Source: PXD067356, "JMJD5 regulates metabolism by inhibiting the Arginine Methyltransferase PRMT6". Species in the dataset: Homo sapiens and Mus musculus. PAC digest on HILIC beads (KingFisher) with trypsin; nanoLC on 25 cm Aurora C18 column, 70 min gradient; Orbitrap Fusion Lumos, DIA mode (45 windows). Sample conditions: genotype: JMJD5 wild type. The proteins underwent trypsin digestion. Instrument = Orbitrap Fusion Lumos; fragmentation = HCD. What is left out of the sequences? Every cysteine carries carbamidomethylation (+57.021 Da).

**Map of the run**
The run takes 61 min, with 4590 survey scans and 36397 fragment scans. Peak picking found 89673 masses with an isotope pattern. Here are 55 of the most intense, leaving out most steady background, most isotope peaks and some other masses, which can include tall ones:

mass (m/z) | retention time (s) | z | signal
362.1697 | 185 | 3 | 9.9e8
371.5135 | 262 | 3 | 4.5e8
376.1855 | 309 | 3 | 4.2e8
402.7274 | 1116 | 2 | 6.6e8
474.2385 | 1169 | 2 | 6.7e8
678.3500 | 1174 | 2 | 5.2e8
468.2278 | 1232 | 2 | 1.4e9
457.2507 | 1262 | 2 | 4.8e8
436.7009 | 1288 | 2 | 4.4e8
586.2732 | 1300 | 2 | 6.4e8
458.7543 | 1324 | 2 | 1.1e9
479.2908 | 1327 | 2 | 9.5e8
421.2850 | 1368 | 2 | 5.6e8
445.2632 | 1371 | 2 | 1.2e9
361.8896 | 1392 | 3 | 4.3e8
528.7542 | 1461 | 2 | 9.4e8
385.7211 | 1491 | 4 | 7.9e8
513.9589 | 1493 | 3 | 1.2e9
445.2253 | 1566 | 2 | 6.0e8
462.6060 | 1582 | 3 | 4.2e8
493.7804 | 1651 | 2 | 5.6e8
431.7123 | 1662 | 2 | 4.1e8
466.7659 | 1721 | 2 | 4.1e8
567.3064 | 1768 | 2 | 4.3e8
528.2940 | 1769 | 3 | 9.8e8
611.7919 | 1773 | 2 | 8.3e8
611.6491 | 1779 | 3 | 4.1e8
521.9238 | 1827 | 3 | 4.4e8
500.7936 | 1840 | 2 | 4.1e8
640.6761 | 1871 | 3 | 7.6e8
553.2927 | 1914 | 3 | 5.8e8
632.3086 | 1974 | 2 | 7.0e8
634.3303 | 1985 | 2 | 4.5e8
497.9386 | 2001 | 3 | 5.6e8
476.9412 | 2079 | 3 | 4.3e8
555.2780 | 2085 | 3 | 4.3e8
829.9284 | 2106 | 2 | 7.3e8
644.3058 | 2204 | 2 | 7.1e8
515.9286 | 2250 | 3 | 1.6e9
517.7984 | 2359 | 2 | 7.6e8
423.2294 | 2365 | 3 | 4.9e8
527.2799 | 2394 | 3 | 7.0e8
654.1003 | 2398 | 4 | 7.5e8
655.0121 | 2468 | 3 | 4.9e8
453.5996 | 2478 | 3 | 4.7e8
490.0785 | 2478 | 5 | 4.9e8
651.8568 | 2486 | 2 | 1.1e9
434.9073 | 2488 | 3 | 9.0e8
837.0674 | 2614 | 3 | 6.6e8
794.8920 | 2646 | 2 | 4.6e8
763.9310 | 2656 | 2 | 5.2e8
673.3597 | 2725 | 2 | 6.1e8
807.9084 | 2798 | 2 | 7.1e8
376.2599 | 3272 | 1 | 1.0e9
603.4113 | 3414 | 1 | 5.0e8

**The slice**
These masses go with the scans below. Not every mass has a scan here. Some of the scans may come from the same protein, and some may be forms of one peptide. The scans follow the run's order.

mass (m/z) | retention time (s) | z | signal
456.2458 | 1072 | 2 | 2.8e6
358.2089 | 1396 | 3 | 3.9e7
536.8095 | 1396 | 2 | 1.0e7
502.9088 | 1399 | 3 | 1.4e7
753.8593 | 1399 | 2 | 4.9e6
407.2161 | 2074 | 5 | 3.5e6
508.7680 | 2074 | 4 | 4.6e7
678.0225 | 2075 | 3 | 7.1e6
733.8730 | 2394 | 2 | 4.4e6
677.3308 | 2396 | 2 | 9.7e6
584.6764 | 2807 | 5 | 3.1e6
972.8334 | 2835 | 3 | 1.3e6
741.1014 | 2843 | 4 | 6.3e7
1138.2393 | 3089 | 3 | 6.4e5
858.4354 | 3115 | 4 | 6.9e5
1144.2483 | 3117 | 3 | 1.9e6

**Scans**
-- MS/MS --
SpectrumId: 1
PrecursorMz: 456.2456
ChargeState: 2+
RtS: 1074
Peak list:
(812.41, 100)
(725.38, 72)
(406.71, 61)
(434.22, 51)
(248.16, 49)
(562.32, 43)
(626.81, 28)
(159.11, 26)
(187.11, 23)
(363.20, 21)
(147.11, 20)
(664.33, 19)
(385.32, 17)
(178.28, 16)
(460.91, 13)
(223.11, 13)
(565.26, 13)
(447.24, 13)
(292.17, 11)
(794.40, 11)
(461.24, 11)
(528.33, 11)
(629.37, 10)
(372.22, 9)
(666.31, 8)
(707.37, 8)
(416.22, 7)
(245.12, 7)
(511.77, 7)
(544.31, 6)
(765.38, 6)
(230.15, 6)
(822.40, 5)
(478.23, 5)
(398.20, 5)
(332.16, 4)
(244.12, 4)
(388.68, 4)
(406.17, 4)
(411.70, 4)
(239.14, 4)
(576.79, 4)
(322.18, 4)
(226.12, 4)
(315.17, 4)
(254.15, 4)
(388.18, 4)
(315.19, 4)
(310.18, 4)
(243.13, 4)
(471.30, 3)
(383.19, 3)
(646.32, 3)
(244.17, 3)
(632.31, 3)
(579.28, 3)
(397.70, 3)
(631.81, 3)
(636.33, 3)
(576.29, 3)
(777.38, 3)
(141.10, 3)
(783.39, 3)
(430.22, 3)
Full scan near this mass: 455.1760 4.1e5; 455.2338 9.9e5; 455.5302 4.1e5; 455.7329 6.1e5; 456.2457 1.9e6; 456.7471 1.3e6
Fragment matches:
147.11  y1
159.11  a2
187.11  b2
230.15  y2-H2O
248.16  y2
292.17  int YK
315.17  int KGE
322.18  a3
332.16  b3-H2O
363.20  y6++
383.19  b7++
397.70  y7-H2O++
406.71  y7++
416.22  y4-H2O
434.22  y4
447.24  precursor-H2O++
461.24  b4-NH3
478.23  int YKGE
544.31  y5-H2O
562.32  y5
636.33  a6
646.32  b6-H2O
664.33  b6
707.37  y6-H2O
725.38  y6
765.38  b7
794.40  y7-H2O
812.41  y7
Proposed peptides: {"VSYKGETK": 0.99}

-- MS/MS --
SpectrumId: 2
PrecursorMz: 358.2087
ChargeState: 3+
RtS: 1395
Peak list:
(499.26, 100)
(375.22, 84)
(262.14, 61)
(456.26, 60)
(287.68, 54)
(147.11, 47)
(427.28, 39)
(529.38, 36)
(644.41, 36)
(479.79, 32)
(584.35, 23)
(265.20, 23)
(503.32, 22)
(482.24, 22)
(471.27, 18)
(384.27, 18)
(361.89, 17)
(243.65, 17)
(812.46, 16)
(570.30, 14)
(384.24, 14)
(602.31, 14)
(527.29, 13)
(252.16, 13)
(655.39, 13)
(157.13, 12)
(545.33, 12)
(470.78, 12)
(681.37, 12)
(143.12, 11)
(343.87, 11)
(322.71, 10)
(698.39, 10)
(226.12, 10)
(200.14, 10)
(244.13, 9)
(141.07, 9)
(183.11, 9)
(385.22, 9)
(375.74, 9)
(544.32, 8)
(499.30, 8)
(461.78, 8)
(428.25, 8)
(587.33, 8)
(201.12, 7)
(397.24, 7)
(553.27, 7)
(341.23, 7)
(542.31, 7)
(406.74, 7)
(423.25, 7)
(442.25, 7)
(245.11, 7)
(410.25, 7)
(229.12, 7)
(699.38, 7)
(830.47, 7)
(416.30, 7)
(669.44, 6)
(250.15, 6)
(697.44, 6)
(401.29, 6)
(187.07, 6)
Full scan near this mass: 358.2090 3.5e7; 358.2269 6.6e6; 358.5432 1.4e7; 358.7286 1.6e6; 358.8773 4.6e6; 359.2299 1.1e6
Fragment matches:
147.11  y1
187.07  int DA
200.14  a2
201.12  int LD-CO
229.12  int LD
243.65  y4-NH3++
244.13  y2-H2O
245.11  y2-NH3
252.16  y4++
262.14  y2
287.68  y5++
375.22  y3
384.24  b3
385.22  int LRD
397.24  b7-H2O++
423.25  y7++
428.25  int DAKL
456.26  int LRDA
470.78  y8-H2O++
471.27  y8-NH3++
479.79  y8++
482.24  b4-NH3
499.26  b4
503.32  y4
542.31  a5
553.27  b5-NH3
570.30  b5
681.37  b6-NH3
698.39  b6
Proposed peptides: {"(+43.01)-ALRDAKLDK": 0.90}

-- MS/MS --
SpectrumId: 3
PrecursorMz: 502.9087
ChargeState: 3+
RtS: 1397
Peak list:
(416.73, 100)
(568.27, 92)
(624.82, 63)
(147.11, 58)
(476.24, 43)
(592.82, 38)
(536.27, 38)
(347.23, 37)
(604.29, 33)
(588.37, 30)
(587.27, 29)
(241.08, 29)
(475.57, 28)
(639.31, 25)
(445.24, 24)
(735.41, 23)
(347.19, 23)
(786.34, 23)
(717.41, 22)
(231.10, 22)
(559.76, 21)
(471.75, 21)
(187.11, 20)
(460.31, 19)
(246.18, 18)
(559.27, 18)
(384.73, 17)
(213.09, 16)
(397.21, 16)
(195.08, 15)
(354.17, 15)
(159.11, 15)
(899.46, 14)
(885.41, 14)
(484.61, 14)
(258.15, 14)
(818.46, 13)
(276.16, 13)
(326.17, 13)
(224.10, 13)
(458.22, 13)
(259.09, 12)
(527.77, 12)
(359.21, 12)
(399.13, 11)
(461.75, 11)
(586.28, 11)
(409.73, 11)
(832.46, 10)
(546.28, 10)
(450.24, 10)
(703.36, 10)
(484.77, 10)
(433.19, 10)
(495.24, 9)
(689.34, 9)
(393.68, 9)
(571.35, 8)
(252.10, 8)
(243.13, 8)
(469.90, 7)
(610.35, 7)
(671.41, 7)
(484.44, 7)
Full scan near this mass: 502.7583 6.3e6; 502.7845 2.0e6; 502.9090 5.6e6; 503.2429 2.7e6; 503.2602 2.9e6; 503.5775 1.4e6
Fragment matches:
147.11  y1
231.10  a2
241.08  b2-H2O
243.13  int EI
258.15  y2-H2O
259.09  b2
276.16  y2
347.19  y3
354.17  b3-H2O
393.68  b6-H2O++
433.19  int ERM(+15.99)
458.22  y4-H2O
476.24  y4
495.24  y8-NH3++
536.27  y9-CH4SO++
559.27  y9-H2O++
559.76  y9-NH3++
568.27  y9++
586.28  y5-H2O
587.27  y5-NH3
592.82  y10-CH4SO++
604.29  y5
624.82  y10++
639.31  b5-H2O
689.34  y11++
703.36  y6
786.34  b6-H2O
885.41  b7-H2O
Proposed peptides: {"EEIERM(+15.99)VQEAEK": 0.99}
Likely co-fragmented peptide: DGPM(+15.99)QITVK, 2+, precursor 502.76. Ions: y2 246.18, y3 347.23, y4 460.31, y5 588.37, y6 735.41, y7 832.46

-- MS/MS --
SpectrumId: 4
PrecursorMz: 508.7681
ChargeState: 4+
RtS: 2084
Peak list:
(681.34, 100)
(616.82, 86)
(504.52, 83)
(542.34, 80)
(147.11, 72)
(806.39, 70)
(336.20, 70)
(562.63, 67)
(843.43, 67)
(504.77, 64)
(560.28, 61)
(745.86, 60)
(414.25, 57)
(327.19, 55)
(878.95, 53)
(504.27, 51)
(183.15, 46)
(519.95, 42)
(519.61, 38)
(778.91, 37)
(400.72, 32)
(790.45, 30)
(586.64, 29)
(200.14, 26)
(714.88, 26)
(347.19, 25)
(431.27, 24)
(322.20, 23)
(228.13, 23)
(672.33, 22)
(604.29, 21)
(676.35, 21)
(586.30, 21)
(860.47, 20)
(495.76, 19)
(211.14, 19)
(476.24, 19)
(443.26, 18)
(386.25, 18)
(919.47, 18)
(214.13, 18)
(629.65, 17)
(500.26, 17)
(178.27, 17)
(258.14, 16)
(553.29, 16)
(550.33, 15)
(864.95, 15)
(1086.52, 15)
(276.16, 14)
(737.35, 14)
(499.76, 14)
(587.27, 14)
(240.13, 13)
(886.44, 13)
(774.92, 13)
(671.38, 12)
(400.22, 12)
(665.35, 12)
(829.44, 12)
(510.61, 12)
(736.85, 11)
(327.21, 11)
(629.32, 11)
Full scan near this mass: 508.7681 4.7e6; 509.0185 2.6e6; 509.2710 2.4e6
Against scan 3, the neutral mass is about 525.34 Da heavier. Shared peaks include that scan's y1, y2, y3, y4 and y5.
Fragment matches:
147.11  y1
200.14  int VQ-CO
214.13  b2
228.13  int VQ
258.14  y2-H2O
276.16  y2
327.19  b6-H2O++
327.21  b3
336.20  b6++
347.19  y3
386.25  a4
400.22  b10+++
400.72  b7++
414.25  b4
476.24  y4
495.76  y8++
504.27  precursor-H2O++++
504.52  precursor-NH3++++
504.77  precursor-NH3++++ M+1
519.61  b13+++
519.95  b13+++ M+1
542.34  b5
560.28  y9++
562.63  b14+++
586.30  b15+++
586.64  b15+++ M+1
587.27  y5-NH3
604.29  y5
616.82  y10++
629.32  b16+++
629.65  b16+++ M+1
665.35  b11++
671.38  b6
672.33  y11-H2O++
681.34  y11++
714.88  b12++
736.85  y12-H2O++
737.35  y12-NH3++
745.86  y12++
778.91  b13++
843.43  b14++
878.95  b15++
Proposed peptides: {"GRLSKEEIERMVQEAEK": 0.99}

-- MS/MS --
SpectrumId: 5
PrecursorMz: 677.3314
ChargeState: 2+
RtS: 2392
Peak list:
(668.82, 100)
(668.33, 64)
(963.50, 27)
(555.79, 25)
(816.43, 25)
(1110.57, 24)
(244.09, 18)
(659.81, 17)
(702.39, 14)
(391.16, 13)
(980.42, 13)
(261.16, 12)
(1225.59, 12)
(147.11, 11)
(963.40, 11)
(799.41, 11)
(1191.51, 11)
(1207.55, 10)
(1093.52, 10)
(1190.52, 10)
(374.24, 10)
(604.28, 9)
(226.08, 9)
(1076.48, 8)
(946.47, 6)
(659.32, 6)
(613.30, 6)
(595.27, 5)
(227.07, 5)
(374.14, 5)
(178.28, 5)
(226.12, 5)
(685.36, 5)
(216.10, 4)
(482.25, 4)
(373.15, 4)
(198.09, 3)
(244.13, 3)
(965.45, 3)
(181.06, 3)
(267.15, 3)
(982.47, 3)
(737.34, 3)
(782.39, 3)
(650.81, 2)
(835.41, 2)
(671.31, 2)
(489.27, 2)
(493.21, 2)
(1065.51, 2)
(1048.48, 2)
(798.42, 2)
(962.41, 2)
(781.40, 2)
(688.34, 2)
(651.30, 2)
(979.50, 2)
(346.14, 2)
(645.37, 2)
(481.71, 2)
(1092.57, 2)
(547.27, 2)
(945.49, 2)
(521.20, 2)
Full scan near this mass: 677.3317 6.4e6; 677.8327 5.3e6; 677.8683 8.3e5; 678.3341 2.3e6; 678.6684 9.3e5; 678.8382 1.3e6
Fragment matches:
147.11  y1
216.10  a2
226.08  b2-H2O
227.07  b2-NH3
244.09  b2
244.13  y2-NH3
261.16  y2
373.15  b3-H2O
374.14  b3-NH3
374.24  y3
391.16  b3
481.71  b8-H2O++
482.25  y8++
489.27  y4
521.20  b4-NH3
547.27  y9-NH3++
555.79  y9++
595.27  b10-H2O++
604.28  b10++
613.30  y10++
645.37  y5
668.33  precursor-H2O++
668.82  precursor-NH3++
685.36  y6-NH3
702.39  y6
798.42  y7-H2O
799.41  y7-NH3
816.43  y7
945.49  y8-H2O
946.47  y8-NH3
962.41  b8-H2O
963.40  b8-NH3
963.50  y8
980.42  b8
1076.48  b9-NH3
1110.57  y9
1190.52  b10-NH3
1207.55  b10
1225.59  y10
Proposed peptides: {"QDFFNGRDLNK": 0.99}

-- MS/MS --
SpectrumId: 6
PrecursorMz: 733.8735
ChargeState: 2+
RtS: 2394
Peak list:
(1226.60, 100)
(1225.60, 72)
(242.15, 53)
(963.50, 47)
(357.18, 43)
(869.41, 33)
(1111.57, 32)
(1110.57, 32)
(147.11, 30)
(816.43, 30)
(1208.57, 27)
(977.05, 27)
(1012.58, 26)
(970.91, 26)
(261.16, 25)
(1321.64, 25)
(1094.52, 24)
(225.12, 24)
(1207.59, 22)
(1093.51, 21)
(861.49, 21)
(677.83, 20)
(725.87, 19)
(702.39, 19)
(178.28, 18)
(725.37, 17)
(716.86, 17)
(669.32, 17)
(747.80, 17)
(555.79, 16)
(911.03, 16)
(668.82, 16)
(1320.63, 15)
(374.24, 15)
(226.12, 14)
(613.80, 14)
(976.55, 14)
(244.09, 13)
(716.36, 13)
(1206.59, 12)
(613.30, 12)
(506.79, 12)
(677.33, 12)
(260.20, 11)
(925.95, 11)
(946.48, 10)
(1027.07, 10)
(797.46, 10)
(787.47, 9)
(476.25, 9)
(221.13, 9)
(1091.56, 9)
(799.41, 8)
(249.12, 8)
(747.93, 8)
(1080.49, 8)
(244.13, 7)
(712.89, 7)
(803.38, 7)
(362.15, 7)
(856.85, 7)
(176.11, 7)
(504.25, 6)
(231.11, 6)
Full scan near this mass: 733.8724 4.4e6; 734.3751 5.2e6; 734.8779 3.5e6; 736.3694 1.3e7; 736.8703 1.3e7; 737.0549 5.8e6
Compared with scan 5, this peptide measures about 113.08 Da heavier. Recurring here: scan 5's y3, y6, y7, y8, y9, y9++, y10 and y10++. Shifted by that mass: that scan's b2 to 357.18 (b3 here), b3 to 504.25 (b4 here), b8 to 1093.51 (b9 here), b10 to 1320.63 (b11 here).
Fragment matches:
147.11  y1
225.12  b2-NH3
242.15  b2
244.09  int QD
244.13  y2-NH3
261.16  y2
357.18  b3
374.24  y3
476.25  a4
504.25  b4
555.79  y9++
613.30  y10++
613.80  y10++ M+1
668.82  y11-NH3++
669.32  y11-NH3++ M+1
677.33  y11++
702.39  y6
725.37  precursor-NH3++
725.87  precursor-NH3++ M+1
799.41  y7-NH3
816.43  y7
946.48  y8-NH3
963.50  y8
1093.51  b9
1094.52  b9 M+1
1110.57  y9
1111.57  y9 M+1
1206.59  b10
1207.59  y10-H2O
1208.57  y10-NH3
1225.60  y10
1226.60  y10 M+1
1320.63  b11
1321.64  b11 M+1
Proposed peptides: {"LQDFFNGRDLNK": 0.99}

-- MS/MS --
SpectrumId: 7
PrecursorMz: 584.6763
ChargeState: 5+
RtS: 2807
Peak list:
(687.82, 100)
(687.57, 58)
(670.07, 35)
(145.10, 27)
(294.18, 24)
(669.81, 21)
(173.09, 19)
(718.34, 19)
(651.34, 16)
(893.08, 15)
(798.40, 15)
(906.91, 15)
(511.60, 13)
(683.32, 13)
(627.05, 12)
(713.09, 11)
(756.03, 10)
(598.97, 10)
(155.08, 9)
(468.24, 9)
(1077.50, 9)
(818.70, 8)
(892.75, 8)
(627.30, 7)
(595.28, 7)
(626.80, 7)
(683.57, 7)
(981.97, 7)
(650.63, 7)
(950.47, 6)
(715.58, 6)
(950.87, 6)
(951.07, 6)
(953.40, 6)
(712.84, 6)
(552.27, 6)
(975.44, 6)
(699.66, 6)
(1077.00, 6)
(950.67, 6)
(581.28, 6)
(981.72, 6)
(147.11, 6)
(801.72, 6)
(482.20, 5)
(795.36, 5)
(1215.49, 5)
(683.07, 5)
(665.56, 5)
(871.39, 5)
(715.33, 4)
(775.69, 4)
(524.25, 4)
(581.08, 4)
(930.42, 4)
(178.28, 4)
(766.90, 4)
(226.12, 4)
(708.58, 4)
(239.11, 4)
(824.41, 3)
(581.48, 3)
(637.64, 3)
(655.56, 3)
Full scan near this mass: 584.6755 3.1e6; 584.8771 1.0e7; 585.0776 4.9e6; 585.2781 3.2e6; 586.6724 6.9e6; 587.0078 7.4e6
Fragment matches:
145.10  a2
147.11  y1
155.08  b2-H2O
173.09  b2
226.12  b3-H2O
294.18  y2
468.24  y7++
511.60  y12+++
552.27  y4
581.08  precursor-H2O^5
581.28  precursor-NH3^5
581.48  precursor-NH3^5 M+1
598.97  y14+++
651.34  y5
718.34  y18+++
756.03  y19+++
766.90  y12++
798.40  y6
801.72  y20+++
824.41  y13++
892.75  y23+++
893.08  y23+++ M+1
1077.00  y18++
1077.50  y18++ M+1
Proposed peptides: {"ATAGDTHLGGEDFDNRLVN(+0.98)HFVEEFK": 0.50, "ATAGDTHLGGEDFDN(+0.98)RLVNHFVEEFK": 0.45}
The fragments leave the site open.

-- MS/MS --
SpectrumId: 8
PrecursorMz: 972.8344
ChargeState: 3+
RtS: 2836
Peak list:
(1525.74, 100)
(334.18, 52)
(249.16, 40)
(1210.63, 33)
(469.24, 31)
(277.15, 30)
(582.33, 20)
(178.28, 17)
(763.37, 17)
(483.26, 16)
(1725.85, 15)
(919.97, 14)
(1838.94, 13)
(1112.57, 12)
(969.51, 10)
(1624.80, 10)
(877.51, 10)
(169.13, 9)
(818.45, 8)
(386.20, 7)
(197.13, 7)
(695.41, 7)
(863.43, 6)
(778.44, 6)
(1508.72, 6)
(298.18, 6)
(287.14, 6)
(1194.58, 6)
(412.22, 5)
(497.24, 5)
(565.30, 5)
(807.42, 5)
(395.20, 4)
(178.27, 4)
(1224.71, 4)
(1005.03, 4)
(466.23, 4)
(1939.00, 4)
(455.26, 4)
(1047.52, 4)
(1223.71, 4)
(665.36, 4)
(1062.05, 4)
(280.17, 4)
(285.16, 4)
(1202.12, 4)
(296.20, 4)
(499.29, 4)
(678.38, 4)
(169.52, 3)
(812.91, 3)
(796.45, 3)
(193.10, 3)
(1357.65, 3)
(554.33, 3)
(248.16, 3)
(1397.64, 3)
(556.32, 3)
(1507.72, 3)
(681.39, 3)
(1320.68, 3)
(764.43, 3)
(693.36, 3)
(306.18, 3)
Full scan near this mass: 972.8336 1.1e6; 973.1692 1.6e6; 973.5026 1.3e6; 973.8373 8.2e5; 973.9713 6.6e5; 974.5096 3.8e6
Fragment matches:
169.13  int PV-CO
197.13  int PV
248.16  y2
249.16  a2
277.15  b2
280.17  int PVT-H2O
285.16  int NAV
287.14  int TNA
298.18  int PVT
306.18  a3
334.18  b3
386.20  int VTNA
412.22  int PVTN
469.24  a4
483.26  int PVTNA
497.24  b4
582.33  int PVTNAV
665.36  a6
693.36  b6
763.37  y13++
812.91  y14++
818.45  y7
863.43  y15++
919.97  y16++
969.51  y17++
1005.03  y18++
1047.52  y9
1062.05  y19++
1112.57  y20++
1194.58  y10
1202.12  y22-NH3++
1210.63  y22++
1320.68  y24++
1357.65  y11
1507.72  y13-H2O
1508.72  y13-NH3
1525.74  y13
1624.80  y14
1725.85  y15
1838.94  y16
Proposed peptides: {"YLGYPVTNAVITVPAYFNDSQRQATK": 0.99}

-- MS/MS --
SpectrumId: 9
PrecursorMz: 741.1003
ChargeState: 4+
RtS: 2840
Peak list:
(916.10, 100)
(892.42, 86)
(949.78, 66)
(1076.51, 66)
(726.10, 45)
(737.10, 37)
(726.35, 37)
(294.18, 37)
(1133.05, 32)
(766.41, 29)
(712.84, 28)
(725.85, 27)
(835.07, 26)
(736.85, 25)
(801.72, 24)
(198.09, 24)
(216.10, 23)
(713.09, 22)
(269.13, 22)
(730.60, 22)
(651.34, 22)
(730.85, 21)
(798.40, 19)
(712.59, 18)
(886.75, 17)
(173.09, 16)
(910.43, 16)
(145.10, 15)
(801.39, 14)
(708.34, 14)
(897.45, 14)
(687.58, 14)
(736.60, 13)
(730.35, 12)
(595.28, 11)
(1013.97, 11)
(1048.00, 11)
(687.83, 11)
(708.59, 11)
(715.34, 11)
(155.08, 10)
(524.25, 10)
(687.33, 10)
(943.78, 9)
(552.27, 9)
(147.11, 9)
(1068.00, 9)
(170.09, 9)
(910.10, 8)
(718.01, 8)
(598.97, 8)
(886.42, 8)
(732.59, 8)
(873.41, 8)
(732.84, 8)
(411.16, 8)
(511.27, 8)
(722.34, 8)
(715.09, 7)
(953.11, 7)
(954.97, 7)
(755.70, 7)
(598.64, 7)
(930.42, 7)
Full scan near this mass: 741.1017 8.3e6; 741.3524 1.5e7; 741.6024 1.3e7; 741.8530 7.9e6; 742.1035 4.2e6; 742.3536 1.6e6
Fragment matches:
145.10  int TA-CO
147.11  y1
155.08  int TA-H2O
173.09  int TA
198.09  b2-H2O
216.10  b2
269.13  b3-H2O
294.18  y2
411.16  int GDTH
511.27  y12+++
552.27  y4
598.64  y14+++
598.97  y14+++ M+1
651.34  y5
687.33  y24++++
687.58  y24++++ M+1
687.83  y24++++ M+2
712.59  y25++++
712.84  y25++++ M+1
713.09  y25++++ M+2
718.01  y18+++
736.60  precursor-H2O++++
736.85  precursor-NH3++++
737.10  precursor-NH3++++ M+1
755.70  y19+++
766.41  y12++
798.40  y6
801.39  y20+++
801.72  y20+++ M+1
835.07  y21+++
873.41  y22+++
892.42  y23+++
897.45  y14++
916.10  y24+++
949.78  y25+++
954.97  y15++
1013.97  b19++
1048.00  y17++
1068.00  y18-NH3++
1076.51  y18++
1133.05  y19++
Proposed peptides: {"(+43.01)-ATAGDTHLGGEDFDNRLVNHFVEEFK": 0.75}

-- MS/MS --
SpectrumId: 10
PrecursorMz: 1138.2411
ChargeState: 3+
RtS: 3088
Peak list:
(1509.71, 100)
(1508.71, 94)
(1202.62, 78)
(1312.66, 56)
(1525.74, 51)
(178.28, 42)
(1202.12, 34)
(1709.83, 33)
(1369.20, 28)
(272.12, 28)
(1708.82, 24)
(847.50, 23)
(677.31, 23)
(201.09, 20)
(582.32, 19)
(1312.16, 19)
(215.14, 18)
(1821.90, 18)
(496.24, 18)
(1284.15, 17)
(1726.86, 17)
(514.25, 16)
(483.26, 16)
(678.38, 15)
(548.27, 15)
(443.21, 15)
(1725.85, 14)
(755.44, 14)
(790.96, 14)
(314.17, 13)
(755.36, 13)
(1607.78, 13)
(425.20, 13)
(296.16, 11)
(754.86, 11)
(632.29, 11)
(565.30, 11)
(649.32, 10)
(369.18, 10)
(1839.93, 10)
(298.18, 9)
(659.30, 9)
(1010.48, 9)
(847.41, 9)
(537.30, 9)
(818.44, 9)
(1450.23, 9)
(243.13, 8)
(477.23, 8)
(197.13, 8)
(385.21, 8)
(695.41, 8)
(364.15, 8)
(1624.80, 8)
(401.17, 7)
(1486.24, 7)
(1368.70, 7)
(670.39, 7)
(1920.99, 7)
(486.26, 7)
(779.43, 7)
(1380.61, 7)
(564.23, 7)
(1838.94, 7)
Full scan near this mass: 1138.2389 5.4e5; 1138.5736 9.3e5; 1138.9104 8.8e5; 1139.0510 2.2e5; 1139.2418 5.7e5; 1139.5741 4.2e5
Fragment matches: nothing assigned
Proposed peptides: unassigned

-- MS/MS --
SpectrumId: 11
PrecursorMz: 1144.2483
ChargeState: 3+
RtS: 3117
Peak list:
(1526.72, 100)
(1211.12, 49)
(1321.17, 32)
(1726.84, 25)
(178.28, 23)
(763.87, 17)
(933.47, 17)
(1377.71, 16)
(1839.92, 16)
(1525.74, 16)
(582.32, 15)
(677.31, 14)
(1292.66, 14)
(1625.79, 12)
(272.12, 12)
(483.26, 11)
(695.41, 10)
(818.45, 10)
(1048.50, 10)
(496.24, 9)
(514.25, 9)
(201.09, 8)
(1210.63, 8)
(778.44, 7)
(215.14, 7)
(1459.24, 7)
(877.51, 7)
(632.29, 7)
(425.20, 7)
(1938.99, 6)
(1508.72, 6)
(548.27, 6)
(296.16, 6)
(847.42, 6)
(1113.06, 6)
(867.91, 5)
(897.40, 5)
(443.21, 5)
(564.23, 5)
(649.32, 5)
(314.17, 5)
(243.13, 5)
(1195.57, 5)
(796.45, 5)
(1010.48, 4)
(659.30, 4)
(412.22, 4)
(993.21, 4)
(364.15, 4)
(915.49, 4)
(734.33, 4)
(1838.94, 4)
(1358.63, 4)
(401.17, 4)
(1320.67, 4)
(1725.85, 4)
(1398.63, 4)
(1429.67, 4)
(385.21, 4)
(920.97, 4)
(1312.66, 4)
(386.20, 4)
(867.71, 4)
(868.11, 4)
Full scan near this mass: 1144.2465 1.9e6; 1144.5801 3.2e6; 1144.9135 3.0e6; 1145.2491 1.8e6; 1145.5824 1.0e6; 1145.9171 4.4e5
Fragment matches:
201.09  int AE
215.14  a2
243.13  b2
272.12  int AEA
296.16  b3-H2O
314.17  b3
364.15  int EAY
385.21  int IAEA
386.20  int VTNA
412.22  int PVTN
425.20  b4-H2O
443.21  b4
483.26  int PVTNA
496.24  b5-H2O
514.25  b5
582.32  int PVTNAV
649.32  a6
659.30  b6-H2O
677.31  b6
763.87  y13++
818.45  y7
847.42  b8
933.47  y8
1010.48  b9
1048.50  y9
1113.06  y20++
1195.57  y10
1211.12  y22++
1292.66  y23++
1312.66  y24-NH3++
1321.17  y24++
1358.63  y11
1377.71  y25++
1429.67  y12
1459.24  y26++
1508.72  y13-H2O
1526.72  y13
1625.79  y14
1726.84  y15
1839.92  y16
1938.99  y17
Proposed peptides: {"EIAEAYLGYPVTNAVITVPAYFN(+0.98)DSQRQATK": 0.99}

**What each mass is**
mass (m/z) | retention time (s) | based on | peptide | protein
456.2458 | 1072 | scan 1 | VSYKGETK | HSPA1A
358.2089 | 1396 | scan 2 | (+43.01)-ALRDAKLDK | HSPA1A (or a close relative)
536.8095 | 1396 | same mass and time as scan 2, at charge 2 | (+43.01)-ALRDAKLDK | HSPA1A (or a close relative)
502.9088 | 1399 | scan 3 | EEIERM(+15.99)VQEAEK | HSPA1A
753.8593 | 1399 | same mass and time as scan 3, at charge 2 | EEIERM(+15.99)VQEAEK | HSPA1A
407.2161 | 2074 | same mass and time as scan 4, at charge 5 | GRLSKEEIERMVQEAEK | HSPA1A
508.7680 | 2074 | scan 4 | GRLSKEEIERMVQEAEK | HSPA1A
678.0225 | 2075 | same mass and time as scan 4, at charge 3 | GRLSKEEIERMVQEAEK | HSPA1A
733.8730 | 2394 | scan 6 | LQDFFNGRDLNK | HSPA1A (or a close relative)
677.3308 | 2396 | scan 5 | QDFFNGRDLNK | HSPA1A (or a close relative)
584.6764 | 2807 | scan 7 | ATAGDTHLGGEDFDNRLVN(+0.98)HFVEEFK (site uncertain) | HSPA1A
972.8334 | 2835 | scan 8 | YLGYPVTNAVITVPAYFNDSQRQATK | HSPA1A
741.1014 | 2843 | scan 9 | (+43.01)-ATAGDTHLGGEDFDNRLVNHFVEEFK (uncertain) | HSPA1A, if the peptide is right
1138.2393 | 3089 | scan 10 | unassigned | -
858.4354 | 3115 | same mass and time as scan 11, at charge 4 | EIAEAYLGYPVTNAVITVPAYFN(+0.98)DSQRQATK | HSPA1A
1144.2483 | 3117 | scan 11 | EIAEAYLGYPVTNAVITVPAYFN(+0.98)DSQRQATK | HSPA1A

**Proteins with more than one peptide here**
- Scans 1, 2, 3, 4, 5, 6, 7, 8 and 11: 9 peptides of Heat shock 70 kDa protein 1A (HSPA1A, P0DMV8). These scans cover residues 105-112, 129-159, 221-246, 320-328, 350-361 and 508-524 of its 641 residues. 3 of the peptides could also come from a close relative. Scan 9 may belong here too.